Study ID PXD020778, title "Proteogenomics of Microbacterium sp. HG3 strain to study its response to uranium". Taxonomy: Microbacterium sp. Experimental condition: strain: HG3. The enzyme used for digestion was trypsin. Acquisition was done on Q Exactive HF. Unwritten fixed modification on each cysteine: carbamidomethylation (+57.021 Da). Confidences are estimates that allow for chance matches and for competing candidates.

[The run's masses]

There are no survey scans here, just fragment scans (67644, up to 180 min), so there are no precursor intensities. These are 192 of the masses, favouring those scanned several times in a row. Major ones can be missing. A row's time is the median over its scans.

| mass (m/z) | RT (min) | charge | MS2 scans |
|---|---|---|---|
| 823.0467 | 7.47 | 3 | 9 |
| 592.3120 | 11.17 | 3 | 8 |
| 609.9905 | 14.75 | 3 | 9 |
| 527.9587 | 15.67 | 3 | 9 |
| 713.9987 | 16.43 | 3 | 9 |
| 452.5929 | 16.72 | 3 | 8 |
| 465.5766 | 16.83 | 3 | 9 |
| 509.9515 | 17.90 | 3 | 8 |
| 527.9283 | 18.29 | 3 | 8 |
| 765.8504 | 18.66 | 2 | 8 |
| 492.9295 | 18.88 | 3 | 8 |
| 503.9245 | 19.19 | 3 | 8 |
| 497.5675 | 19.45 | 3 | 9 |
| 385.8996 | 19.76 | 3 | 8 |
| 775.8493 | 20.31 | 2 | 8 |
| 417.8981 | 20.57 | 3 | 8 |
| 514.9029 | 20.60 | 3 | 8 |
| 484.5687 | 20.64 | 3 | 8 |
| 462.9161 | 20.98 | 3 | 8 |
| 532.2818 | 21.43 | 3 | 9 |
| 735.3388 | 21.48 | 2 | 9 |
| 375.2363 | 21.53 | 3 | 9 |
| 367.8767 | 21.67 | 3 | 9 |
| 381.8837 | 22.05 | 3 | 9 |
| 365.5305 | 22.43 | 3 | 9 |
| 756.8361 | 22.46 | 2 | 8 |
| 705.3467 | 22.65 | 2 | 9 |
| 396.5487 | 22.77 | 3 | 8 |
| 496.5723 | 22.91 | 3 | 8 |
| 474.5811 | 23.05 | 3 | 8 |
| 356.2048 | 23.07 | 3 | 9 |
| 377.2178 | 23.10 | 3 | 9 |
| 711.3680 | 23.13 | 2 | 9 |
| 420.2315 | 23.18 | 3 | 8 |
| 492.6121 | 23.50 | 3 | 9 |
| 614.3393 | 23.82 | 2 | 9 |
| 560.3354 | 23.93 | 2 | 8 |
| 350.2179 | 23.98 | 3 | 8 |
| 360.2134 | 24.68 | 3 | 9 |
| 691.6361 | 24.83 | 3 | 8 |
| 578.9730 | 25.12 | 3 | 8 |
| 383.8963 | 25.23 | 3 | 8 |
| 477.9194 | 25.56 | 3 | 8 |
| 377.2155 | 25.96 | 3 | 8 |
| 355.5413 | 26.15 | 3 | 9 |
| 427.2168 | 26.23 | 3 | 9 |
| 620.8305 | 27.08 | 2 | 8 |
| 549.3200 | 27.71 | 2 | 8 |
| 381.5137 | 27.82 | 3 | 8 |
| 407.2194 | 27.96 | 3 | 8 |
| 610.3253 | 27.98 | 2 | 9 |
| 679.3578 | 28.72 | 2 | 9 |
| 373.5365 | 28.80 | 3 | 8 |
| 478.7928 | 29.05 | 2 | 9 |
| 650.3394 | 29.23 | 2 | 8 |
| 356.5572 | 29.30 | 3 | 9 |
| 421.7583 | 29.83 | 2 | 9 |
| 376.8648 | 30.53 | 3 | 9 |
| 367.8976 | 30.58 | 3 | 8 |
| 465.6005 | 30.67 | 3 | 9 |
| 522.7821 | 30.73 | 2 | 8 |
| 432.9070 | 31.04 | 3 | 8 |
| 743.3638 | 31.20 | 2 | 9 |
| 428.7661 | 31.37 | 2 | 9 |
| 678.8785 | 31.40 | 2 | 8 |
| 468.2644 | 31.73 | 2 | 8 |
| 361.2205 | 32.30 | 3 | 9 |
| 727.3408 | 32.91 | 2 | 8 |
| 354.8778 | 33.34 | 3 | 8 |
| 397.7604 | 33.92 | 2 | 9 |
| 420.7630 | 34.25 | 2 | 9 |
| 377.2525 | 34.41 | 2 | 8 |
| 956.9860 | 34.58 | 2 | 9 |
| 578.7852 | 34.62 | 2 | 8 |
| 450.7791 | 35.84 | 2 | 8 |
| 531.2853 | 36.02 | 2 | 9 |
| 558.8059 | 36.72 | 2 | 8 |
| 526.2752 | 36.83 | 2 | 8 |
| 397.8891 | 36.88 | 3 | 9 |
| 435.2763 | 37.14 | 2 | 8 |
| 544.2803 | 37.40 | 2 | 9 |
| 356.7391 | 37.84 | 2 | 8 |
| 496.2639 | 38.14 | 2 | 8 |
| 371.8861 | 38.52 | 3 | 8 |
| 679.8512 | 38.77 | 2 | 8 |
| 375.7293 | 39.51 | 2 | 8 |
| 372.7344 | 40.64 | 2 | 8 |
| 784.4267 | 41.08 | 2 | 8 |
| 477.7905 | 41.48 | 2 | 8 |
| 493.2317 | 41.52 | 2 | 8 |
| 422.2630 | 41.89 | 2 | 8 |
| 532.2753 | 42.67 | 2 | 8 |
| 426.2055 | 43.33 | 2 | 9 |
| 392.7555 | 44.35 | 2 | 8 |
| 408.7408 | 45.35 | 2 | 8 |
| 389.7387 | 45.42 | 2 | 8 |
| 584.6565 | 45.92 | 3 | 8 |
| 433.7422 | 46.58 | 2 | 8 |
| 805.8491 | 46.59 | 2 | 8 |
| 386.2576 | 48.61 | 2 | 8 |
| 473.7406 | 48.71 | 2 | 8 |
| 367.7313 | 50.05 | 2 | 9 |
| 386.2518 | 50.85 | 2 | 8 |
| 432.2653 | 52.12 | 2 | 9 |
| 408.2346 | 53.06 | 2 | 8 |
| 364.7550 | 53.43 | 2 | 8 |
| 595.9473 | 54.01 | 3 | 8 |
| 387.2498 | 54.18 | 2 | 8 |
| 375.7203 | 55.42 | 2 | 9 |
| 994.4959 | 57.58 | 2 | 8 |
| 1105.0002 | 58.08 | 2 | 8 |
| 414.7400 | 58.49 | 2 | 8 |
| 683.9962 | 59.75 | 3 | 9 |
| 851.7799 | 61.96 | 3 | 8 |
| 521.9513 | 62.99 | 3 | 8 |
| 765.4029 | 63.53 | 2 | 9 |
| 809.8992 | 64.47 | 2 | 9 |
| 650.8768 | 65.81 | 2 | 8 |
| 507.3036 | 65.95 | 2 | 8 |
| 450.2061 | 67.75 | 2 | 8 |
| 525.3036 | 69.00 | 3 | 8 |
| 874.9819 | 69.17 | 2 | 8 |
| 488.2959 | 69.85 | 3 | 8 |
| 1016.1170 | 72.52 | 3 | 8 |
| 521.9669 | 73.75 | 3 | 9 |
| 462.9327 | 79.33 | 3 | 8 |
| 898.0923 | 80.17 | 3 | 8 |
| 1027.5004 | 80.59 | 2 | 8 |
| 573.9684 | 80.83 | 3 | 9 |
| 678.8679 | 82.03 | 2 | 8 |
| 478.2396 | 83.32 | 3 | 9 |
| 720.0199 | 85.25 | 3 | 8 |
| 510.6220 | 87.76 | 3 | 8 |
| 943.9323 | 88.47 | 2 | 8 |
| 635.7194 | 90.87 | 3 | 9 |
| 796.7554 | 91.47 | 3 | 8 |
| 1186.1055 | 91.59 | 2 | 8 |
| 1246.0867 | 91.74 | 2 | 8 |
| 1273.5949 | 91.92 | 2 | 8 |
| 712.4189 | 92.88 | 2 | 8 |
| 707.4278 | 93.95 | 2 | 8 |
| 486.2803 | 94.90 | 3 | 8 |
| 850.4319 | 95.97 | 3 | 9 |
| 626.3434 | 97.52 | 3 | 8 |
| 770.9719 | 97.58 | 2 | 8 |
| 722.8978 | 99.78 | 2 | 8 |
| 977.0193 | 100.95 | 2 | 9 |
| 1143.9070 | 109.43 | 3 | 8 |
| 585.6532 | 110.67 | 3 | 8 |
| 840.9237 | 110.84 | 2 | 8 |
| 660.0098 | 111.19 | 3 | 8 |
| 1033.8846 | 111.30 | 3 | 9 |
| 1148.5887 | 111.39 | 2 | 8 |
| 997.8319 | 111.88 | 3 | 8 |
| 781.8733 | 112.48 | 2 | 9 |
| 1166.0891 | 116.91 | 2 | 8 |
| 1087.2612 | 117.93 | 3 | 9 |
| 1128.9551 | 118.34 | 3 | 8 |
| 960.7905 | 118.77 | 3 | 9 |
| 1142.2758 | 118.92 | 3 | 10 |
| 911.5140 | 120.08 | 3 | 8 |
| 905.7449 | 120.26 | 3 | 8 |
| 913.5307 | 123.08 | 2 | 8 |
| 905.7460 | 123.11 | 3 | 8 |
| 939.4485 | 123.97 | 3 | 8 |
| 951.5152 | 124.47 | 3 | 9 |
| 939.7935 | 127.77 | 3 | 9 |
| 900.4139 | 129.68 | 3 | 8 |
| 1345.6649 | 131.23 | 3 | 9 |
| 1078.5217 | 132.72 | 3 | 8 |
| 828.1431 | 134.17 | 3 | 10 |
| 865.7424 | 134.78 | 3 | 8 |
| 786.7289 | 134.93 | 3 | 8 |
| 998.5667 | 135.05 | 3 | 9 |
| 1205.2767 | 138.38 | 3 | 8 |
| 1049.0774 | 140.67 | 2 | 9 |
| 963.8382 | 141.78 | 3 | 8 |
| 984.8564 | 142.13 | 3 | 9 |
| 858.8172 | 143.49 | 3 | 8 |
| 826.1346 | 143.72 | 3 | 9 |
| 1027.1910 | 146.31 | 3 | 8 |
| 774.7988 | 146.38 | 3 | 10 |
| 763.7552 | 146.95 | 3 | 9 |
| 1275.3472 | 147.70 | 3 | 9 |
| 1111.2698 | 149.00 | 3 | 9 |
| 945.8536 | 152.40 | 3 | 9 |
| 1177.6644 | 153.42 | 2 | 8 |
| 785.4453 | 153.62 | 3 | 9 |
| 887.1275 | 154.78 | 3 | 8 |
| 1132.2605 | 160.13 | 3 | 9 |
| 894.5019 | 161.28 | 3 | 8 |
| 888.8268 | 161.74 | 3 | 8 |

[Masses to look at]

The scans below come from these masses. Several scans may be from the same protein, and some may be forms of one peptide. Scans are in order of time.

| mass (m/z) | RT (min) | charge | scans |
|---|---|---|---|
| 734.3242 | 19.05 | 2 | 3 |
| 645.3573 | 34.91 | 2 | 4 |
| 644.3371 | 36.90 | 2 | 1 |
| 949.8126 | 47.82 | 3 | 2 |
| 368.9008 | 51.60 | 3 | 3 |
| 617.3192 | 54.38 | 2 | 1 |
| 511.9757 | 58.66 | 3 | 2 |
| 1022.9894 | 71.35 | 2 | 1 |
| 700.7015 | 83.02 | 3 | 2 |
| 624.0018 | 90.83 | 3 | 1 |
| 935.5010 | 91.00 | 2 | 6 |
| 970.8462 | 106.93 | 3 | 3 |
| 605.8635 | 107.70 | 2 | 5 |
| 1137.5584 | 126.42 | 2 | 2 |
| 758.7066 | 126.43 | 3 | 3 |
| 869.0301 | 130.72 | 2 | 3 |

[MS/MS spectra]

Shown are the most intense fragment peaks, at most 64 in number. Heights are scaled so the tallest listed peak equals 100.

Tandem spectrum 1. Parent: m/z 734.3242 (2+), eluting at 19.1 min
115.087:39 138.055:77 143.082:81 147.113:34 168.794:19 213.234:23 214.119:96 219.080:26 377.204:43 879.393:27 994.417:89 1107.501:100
Fragment assignments: 115.087: a2, 143.082: b2, 147.113: y1, 214.119: b3, 219.080: int. AM[+15.9949], 377.204: y3, 879.393: y7, 994.417: y8, 1107.501: y9
Potential peptides: {"AAAM[+15.9949]LDDQQMTEK": "99%"}

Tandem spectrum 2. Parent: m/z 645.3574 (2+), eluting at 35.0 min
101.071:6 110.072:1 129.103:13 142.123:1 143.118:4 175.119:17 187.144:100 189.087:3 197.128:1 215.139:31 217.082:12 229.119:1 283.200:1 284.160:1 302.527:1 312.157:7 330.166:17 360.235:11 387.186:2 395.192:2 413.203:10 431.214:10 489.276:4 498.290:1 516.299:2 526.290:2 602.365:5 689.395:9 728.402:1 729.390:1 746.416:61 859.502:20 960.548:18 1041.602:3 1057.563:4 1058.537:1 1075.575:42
Fragment assignments: 175.119: y1, 187.144: a2, 189.087: int. DT-CO, 197.128: b2-H2O, 215.139: b2, 217.082: int. DT, 229.119: int. LD, 312.157: b3-H2O, 330.166: b3, 360.235: y3, 387.186: int. DTLG, 413.203: b4-H2O, 431.214: b4, 489.276: y4, 526.290: b5-H2O, 602.365: y5, 689.395: y6, 728.402: y7-H2O, 729.390: y7-NH3, 746.416: y7, 859.502: y8, 960.548: y9, 1057.563: y10-H2O, 1075.575: y10
Potential peptides: {"TLDTLGSLEGKR": "99%"}
Source protein: Phosphoglycerate kinase (pgk, A0AAD3X5J6, Microbacterium maritypicum)

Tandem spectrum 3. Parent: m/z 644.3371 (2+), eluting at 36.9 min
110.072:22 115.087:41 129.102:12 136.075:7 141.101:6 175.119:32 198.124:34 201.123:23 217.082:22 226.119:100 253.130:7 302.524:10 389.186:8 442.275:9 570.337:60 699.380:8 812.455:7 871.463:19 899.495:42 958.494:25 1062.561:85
Fragment assignments: 136.075: imm. Y, 175.119: y1, 198.124: a2, 201.123: int. SL, 226.119: b2, 389.186: b3, 570.337: y5, 699.380: y6, 812.455: y7, 899.495: y8, 1062.561: y9
Potential peptides: {"PQYSLEPVAQR": "99%"}
Source protein: Phosphoglycerate kinase (pgk, A0AAD3X5J6, Microbacterium maritypicum)

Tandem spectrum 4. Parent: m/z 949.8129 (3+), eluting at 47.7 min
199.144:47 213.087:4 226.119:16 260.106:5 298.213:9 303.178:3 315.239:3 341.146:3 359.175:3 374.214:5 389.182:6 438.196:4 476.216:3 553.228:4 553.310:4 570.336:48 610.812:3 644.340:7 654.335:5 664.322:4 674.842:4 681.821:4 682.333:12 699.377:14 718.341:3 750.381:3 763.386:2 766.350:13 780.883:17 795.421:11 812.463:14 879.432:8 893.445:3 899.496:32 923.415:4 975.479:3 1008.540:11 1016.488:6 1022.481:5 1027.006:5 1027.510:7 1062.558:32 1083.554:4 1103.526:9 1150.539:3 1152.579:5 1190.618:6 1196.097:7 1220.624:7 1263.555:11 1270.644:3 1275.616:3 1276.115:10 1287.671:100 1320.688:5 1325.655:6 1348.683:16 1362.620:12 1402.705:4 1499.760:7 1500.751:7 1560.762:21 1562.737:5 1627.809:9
Relative to scan 3, the neutral mass is about 1559.76 Da heavier. Recurring here: that scan's y5, y6, y7, y8 and y9.
Fragment assignments: 199.144: b2, 213.087: int. PD, 226.119: int. PQ, 260.106: int. VC, 298.213: b3, 303.178: y2, 341.146: int. DPQ, 359.175: int. VVC, 374.214: y3, 389.182: int. PQY, 438.196: int. PDPQ, 476.216: int. PQYS, 553.228: int. PDGAPD, 570.336: y5, 610.812: b11^2, 644.340: y11^2, 654.335: a6, 664.322: b6-H2O, 674.842: b13^2, 682.333: b6, 699.377: y6, 718.341: int. PQYSLE, 750.381: y13^2, 780.883: b15^2, 795.421: b7, 812.463: y7, 893.445: b17^2, 899.496: y8, 1008.540: b9, 1027.006: y19^2, 1027.510: y19^2+i, 1062.558: y9, 1083.554: y20^2, 1190.618: y10, 1220.624: b11, 1270.644: y11-NH3, 1275.616: y23^2, 1287.671: y11, 1320.688: a13, 1348.683: b13, 1402.705: y12, 1499.760: y13, 1500.751: y13+i, 1560.762: b15, 1627.809: y15
Potential peptides: {"VVVCSHLGRPDGAPDPQYSLEPVAQR": "99%"}
Source protein: Phosphoglycerate kinase (pgk, A0AAD3X5J6, Microbacterium maritypicum)

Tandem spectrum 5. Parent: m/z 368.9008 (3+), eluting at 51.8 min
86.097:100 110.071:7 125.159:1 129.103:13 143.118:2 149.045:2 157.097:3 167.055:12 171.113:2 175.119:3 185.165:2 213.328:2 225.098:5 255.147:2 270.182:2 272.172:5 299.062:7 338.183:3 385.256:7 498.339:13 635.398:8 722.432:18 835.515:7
Fragment assignments: 86.097: imm. L/I, 110.071: imm. H, 129.103: int. GV-CO, 143.118: a2, 157.097: int. GV, 171.113: b2, 175.119: y1, 225.098: int. SH, 255.147: y2-NH3, 270.182: b3, 272.172: y2, 338.183: int. ISH, 385.256: y3, 498.339: y4, 635.398: y5, 722.432: y6, 835.515: y7
Potential peptides: {"LGVISHLLPR": "99%"}
Source protein: Phosphoglycerate kinase (pgk, A0AAD3X5J6, Microbacterium maritypicum)

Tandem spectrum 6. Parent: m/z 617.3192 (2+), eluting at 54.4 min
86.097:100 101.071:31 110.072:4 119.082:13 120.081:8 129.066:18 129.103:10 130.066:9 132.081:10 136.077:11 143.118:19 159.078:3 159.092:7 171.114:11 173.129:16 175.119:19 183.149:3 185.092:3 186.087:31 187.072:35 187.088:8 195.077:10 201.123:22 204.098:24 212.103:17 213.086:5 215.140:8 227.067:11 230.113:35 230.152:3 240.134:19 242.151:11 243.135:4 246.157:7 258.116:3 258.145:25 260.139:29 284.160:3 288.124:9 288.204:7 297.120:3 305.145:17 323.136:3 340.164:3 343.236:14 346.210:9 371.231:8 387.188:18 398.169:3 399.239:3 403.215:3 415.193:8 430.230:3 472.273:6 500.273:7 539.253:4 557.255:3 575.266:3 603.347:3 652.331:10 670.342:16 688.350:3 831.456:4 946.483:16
Fragment assignments: 86.097: imm. L/I, 101.071: imm. Q, 173.129: a2, 186.087: y2-H2O, 187.072: y2-NH3, 201.123: b2, 204.098: y2, 230.152: a3, 240.134: b3-H2O, 258.145: b3, 305.145: y3, 343.236: a4, 371.231: b4, 387.188: int. SGIE, 415.193: y4-H2O, 430.230: int. STLQ, 472.273: a5, 500.273: b5, 670.342: b7-H2O, 688.350: b7
Potential peptides: {"ISGIESTLQTQG": "99%"}

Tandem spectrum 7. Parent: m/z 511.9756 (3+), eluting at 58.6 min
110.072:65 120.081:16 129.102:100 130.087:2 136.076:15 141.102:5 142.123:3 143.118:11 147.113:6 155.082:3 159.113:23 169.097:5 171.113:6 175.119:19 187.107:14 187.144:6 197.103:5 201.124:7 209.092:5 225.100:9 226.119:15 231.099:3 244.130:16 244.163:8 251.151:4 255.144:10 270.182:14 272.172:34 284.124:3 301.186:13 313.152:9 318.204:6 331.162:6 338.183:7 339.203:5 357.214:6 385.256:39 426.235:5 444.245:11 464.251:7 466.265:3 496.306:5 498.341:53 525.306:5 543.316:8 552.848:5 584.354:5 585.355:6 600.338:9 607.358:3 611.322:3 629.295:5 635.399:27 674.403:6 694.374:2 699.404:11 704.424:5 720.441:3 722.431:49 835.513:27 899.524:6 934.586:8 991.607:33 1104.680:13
Against scan 5, this peptide measures about 429.22 Da heavier. Shared peaks include that scan's y1, y2, y3, y4, y5, y6 and y7. Moved by the same mass: scan 5's b2 to 600.338 (b6 here), b3 to 699.404 (b7 here).
Fragment assignments: 110.072: imm. H, 143.118: int. LG-CO, 159.113: a2, 169.097: b2-H2O, 171.113: int. LG, 175.119: y1, 187.107: b2, 197.103: int. SH-CO, 201.124: int. IS, 225.100: int. SH, 244.130: int. DK, 251.151: int. HL, 255.144: y2-NH3, 270.182: int. LGV, 272.172: y2, 284.124: b3-H2O, 313.152: int. SDK-H2O, 318.204: y5^2, 331.162: int. SDK, 338.183: int. ISH, 357.214: int. DKL, 385.256: y3, 444.245: int. SDKL, 496.306: y9^2, 498.341: y4, 525.306: b5-H2O, 543.316: b5, 552.848: y10^2, 600.338: b6, 635.399: y5, 674.403: y12^2, 699.404: b7, 704.424: y6-H2O, 722.431: y6, 835.513: y7, 899.524: b9, 934.586: y8, 991.607: y9, 1104.680: y10
Potential peptides: {"VSDKLGVISHLLPR": "99%"}
Source protein: Phosphoglycerate kinase (pgk, A0AAD3X5J6, Microbacterium maritypicum)

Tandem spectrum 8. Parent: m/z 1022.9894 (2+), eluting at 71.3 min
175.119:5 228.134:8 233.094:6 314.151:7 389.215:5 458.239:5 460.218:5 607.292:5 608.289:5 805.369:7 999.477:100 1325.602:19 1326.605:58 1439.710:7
Fragment assignments: 175.119: y1, 228.134: int. VQ, 233.094: b2, 314.151: b3-H2O, 460.218: b4, 607.292: b5, 805.369: y7, 999.477: y9, 1325.602: y12
Potential peptides: {"MTVQFLPNDPPGETDVER": "90%"}

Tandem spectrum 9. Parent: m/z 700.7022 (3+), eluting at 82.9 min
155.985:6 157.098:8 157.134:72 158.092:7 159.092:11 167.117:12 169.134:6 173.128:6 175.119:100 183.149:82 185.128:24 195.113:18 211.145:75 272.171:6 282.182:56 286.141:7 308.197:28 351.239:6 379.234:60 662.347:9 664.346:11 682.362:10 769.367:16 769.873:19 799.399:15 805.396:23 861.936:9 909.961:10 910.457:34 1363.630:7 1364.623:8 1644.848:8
Fragment assignments: 157.134: a2, 158.092: y1-NH3, 167.117: b2-H2O, 175.119: y1, 183.149: int. LP-CO, 185.128: b2, 195.113: int. PP, 211.145: int. LP, 282.182: b3, 286.141: int. LGD, 308.197: int. LPP, 351.239: a4, 379.234: b4, 664.346: y6, 769.367: y14^2, 769.873: y14^2+i, 909.961: y17^2
Potential peptides: {"ALPPLAPGEDRTFAGFLGDR": "90%"}

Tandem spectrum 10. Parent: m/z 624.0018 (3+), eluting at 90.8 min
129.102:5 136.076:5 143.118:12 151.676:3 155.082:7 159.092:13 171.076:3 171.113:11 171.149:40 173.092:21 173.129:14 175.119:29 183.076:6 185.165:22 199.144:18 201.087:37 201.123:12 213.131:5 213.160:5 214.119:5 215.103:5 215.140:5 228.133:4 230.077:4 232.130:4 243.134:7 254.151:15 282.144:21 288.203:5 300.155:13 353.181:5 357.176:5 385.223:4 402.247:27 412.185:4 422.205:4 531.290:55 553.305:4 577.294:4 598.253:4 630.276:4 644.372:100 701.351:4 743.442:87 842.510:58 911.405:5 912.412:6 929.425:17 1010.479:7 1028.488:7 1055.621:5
Fragment assignments: 143.118: int. AV-CO, 171.113: int. AV, 171.149: int. VV-CO, 173.092: a2, 173.129: int. SL-CO, 175.119: y1, 183.076: b2-H2O, 185.165: int. VI-CO, 199.144: int. VV, 201.087: b2, 201.123: int. SL, 213.160: int. VI, 214.119: int. GGV, 215.140: int. LE-CO, 228.133: int. NL, 230.077: int. DGG, 243.134: int. LE, 282.144: b3-H2O, 288.203: y2, 300.155: b3, 353.181: b4-H2O, 357.176: int. IEN, 385.223: y3-NH3, 402.247: y3, 531.290: y4, 644.372: y5, 743.442: y6, 842.510: y7, 911.405: b10-H2O, 912.412: b10-H2O+i, 929.425: b10, 1010.479: b11-H2O, 1028.488: b11, 1055.621: y10
Potential peptides: {"EAVASLEDGGVVVIENLR": "99%"}
Source protein: Phosphoglycerate kinase (pgk, A0AAD3X5J6, Microbacterium maritypicum)

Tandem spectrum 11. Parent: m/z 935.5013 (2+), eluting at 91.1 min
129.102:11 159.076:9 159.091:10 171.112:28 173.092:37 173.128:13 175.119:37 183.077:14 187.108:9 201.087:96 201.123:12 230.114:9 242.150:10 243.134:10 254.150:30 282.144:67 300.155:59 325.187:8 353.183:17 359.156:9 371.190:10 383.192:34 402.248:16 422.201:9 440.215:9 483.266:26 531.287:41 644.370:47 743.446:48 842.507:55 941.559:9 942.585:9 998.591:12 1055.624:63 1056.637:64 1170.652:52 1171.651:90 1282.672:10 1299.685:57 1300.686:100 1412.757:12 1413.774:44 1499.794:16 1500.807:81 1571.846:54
Same neutral mass as scan 10, in a different charge state and at about the same time. Shared peaks include that scan's b3, y1, y3, y4, y5, y6, y7 and y10.
Fragment assignments: 159.076: int. AS, 171.112: int. AV, 173.092: a2, 173.128: int. SL-CO, 175.119: y1, 183.077: b2-H2O, 201.087: b2, 201.123: int. SL, 242.150: int. AVA, 243.134: int. LE, 282.144: b3-H2O, 300.155: b3, 353.183: b4-H2O, 371.190: b4, 402.248: y3, 440.215: b5-H2O, 531.287: y4, 644.370: y5, 743.446: y6, 842.507: y7, 998.591: y9, 1055.624: y10, 1170.652: y11, 1282.672: y12-NH3, 1299.685: y12, 1412.757: y13, 1499.794: y14
Potential peptides: {"EAVASLEDGGVVVIENLR": "99%"}
Source protein: Phosphoglycerate kinase (pgk, A0AAD3X5J6, Microbacterium maritypicum)

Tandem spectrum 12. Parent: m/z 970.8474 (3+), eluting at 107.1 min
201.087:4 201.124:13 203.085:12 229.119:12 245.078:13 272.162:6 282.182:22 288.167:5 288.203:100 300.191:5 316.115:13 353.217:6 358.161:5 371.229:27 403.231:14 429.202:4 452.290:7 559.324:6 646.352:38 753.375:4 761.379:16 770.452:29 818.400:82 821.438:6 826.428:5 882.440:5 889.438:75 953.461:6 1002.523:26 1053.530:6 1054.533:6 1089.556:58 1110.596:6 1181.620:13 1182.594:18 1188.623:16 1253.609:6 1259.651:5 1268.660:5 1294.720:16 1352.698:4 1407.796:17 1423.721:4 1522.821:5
Fragment assignments: 201.087: int. EA, 201.124: b2, 229.119: int. LD, 245.078: int. DE, 272.162: int. TVA, 282.182: b3-H2O, 288.203: y2, 300.191: b3, 316.115: int. DEA, 353.217: b4-H2O, 358.161: int. LDE, 371.229: b4, 403.231: y3, 429.202: int. LDEA, 452.290: b5-H2O, 559.324: y5, 646.352: y6, 761.379: y7, 770.452: b8, 818.400: y8, 826.428: b17^2, 889.438: y9, 1002.523: y10, 1089.556: y11, 1110.596: b12, 1181.620: b13, 1188.623: y12, 1259.651: y13, 1294.720: b14, 1407.796: b15, 1522.821: b16
Potential peptides: {"VTVAVGSRPGADALLDEAVSLAGDSGVDLR": "99%"}

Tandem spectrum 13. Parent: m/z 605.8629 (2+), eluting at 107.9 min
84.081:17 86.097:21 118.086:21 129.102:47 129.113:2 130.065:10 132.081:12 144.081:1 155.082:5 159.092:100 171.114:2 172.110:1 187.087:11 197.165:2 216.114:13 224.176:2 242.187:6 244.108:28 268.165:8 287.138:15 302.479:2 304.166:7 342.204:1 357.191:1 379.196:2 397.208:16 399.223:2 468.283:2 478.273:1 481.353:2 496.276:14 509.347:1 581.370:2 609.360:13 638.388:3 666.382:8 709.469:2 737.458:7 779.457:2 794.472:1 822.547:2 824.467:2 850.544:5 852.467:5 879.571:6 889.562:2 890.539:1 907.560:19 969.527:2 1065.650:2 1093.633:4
Fragment assignments: 84.081: imm. K-NH3, 86.097: imm. L/I, 118.086: y1, 155.082: int. PG, 159.092: imm. W, 171.114: int. GL, 216.114: int. GW-CO, 224.176: b2-H2O, 242.187: b2, 244.108: int. GW, 268.165: int. LPG, 304.166: y2, 342.204: int. LEV, 357.191: int. LGW, 397.208: int. PGLE, 399.223: int. GLEV, 481.353: a5, 496.276: int. PGLEV, 509.347: b5, 609.360: int. PGLEVL, 638.388: b6, 737.458: b7, 822.547: a8, 850.544: b8, 879.571: a9, 889.562: b9-H2O, 890.539: b9-NH3, 907.560: b9, 1065.650: a10, 1093.633: b10
Potential peptides: {"KLPGLEVLGWV": "99%"}
Source protein: a variant or close relative of Phosphoglycerate kinase (pgk, A0AAD3X5J6, Microbacterium maritypicum)

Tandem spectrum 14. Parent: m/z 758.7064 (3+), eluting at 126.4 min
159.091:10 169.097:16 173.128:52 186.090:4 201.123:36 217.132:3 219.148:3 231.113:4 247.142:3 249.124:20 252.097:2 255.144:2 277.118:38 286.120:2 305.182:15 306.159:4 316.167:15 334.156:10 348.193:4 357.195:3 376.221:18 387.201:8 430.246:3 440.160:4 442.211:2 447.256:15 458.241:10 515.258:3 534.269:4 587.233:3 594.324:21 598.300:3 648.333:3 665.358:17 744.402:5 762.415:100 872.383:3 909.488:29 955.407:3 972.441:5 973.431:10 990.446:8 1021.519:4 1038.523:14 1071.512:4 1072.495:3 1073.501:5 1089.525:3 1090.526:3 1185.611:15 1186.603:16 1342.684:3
Fragment assignments: 159.091: imm. W, 169.097: int. PA, 173.128: a2, 201.123: b2, 219.148: int. VF-CO, 247.142: int. VF, 249.124: int. FE-CO, 277.118: int. FE, 286.120: int. GPM, 305.182: y3, 306.159: int. FW-CO, 316.167: int. FPA, 334.156: int. FW, 348.193: b3, 376.221: y4, 387.201: int. PAFA, 447.256: y5, 458.241: int. PAFAA, 515.258: int. PAFAAG, 534.269: b4, 594.324: y6, 648.333: y7-NH3, 665.358: y7, 744.402: y8-H2O, 762.415: y8, 909.488: y9, 972.441: b9-H2O, 973.431: b9-NH3, 990.446: b9, 1021.519: y10-NH3, 1038.523: y10, 1071.512: b10-H2O, 1072.495: b10-NH3, 1089.525: b10, 1090.526: b10+i, 1185.611: y11
Potential peptides: {"TVFWNGPMGVFEFPAFAAGTK": "99%"}
Source protein: Phosphoglycerate kinase (pgk, A0AAD3X5J6, Microbacterium maritypicum)

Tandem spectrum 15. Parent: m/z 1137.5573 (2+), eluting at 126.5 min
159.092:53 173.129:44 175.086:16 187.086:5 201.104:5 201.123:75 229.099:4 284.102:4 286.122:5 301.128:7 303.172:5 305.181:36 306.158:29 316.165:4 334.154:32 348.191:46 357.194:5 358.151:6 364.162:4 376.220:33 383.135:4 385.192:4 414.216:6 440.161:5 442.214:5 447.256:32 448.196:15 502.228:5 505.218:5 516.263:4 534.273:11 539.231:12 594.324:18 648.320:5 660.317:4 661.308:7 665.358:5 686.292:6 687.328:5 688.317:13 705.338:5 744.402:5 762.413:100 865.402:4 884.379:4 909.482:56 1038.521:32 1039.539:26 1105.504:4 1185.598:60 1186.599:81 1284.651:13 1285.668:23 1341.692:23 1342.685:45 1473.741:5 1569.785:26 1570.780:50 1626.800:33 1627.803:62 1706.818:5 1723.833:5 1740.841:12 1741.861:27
The same neutral mass as scan 14, in a different charge state and at about the same time. Recurring here: scan 14's y4, y5, y6, y7, y8, y9, y10 and y11.
Fragment assignments: 159.092: imm. W, 173.129: a2, 201.104: int. PM-CO, 201.123: b2, 229.099: int. PM, 286.122: int. GPM, 301.128: int. WN, 305.181: y3, 306.158: int. FW-CO, 316.165: int. FPA, 334.154: int. FW, 348.191: b3, 358.151: int. WNG, 376.220: y4, 385.192: int. PMGV, 447.256: y5, 448.196: int. FWN, 505.218: int. FWNG, 516.263: b4-H2O, 534.273: b4, 594.324: y6, 648.320: b5, 665.358: y7, 687.328: b6-H2O, 688.317: b6-NH3, 705.338: b6, 744.402: y8-H2O, 762.413: y8, 909.482: y9, 1038.521: y10, 1185.598: y11, 1186.599: y11+i, 1284.651: y12, 1341.692: y13, 1569.785: y15, 1626.800: y16, 1627.803: y16+i, 1723.833: y17-NH3, 1740.841: y17
Potential peptides: {"TVFWNGPMGVFEFPAFAAGTK": "99%"}
Source protein: Phosphoglycerate kinase (pgk, A0AAD3X5J6, Microbacterium maritypicum)

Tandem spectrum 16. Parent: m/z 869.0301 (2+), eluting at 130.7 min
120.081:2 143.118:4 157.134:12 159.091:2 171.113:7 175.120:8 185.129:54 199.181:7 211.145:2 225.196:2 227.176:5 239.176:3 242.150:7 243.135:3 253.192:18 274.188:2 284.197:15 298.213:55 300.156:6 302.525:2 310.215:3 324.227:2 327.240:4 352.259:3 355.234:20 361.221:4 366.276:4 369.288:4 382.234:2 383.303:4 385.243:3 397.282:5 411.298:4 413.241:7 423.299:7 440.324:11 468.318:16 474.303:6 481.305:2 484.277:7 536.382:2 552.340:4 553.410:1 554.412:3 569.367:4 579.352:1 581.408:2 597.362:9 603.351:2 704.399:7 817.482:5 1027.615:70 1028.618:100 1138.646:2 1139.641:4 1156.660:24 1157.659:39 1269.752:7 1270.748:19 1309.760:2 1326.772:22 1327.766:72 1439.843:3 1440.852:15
Fragment assignments: 143.118: int. LG-CO, 157.134: a2, 171.113: int. LG, 175.120: y1, 185.129: b2, 199.181: int. LL-CO, 211.145: int. PL, 227.176: int. LL, 243.135: int. LE, 274.188: y2, 284.197: int. LLG, 298.213: b3, 300.156: int. GLE, 324.227: int. PLL, 355.234: int. ALLG, 361.221: y3, 383.303: a4, 397.282: int. LLGL, 411.298: b4, 413.241: int. LGLE, 440.324: a5, 468.318: b5, 474.303: y4, 553.410: a6, 581.408: b6, 603.351: y5, 704.399: y6, 817.482: y7, 1027.615: y9, 1138.646: y10-H2O, 1139.641: y10-NH3, 1156.660: y10, 1269.752: y11, 1309.760: y12-NH3, 1326.772: y12, 1439.843: y13
Potential peptides: {"LALLGLEPLLTELSVR": "99%"}

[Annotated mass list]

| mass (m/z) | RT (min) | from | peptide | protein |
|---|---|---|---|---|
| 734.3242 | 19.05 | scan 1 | AAAM[+15.9949]LDDQQMTEK | - |
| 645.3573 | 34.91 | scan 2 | TLDTLGSLEGKR | pgk |
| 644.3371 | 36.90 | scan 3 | PQYSLEPVAQR | pgk |
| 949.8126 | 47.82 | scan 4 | VVVCSHLGRPDGAPDPQYSLEPVAQR | pgk |
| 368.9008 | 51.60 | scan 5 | LGVISHLLPR | pgk |
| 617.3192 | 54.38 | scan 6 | ISGIESTLQTQG | - |
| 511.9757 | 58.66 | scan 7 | VSDKLGVISHLLPR | pgk |
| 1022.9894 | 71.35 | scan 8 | MTVQFLPNDPPGETDVER | - |
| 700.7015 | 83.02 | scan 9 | ALPPLAPGEDRTFAGFLGDR | - |
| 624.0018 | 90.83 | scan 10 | EAVASLEDGGVVVIENLR | pgk |
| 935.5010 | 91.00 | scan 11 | EAVASLEDGGVVVIENLR | pgk |
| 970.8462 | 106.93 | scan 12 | VTVAVGSRPGADALLDEAVSLAGDSGVDLR | - |
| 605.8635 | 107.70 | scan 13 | KLPGLEVLGWV | a variant or close relative of pgk |
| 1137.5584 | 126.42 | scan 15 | TVFWNGPMGVFEFPAFAAGTK | pgk |
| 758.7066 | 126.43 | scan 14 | TVFWNGPMGVFEFPAFAAGTK | pgk |
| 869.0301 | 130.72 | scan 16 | LALLGLEPLLTELSVR | - |

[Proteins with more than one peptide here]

- Scans 2, 3, 4, 5, 7, 10, 11, 13, 14 and 15: 8 peptides of Phosphoglycerate kinase (pgk, A0AAD3X5J6, Microbacterium maritypicum) or of its close relatives.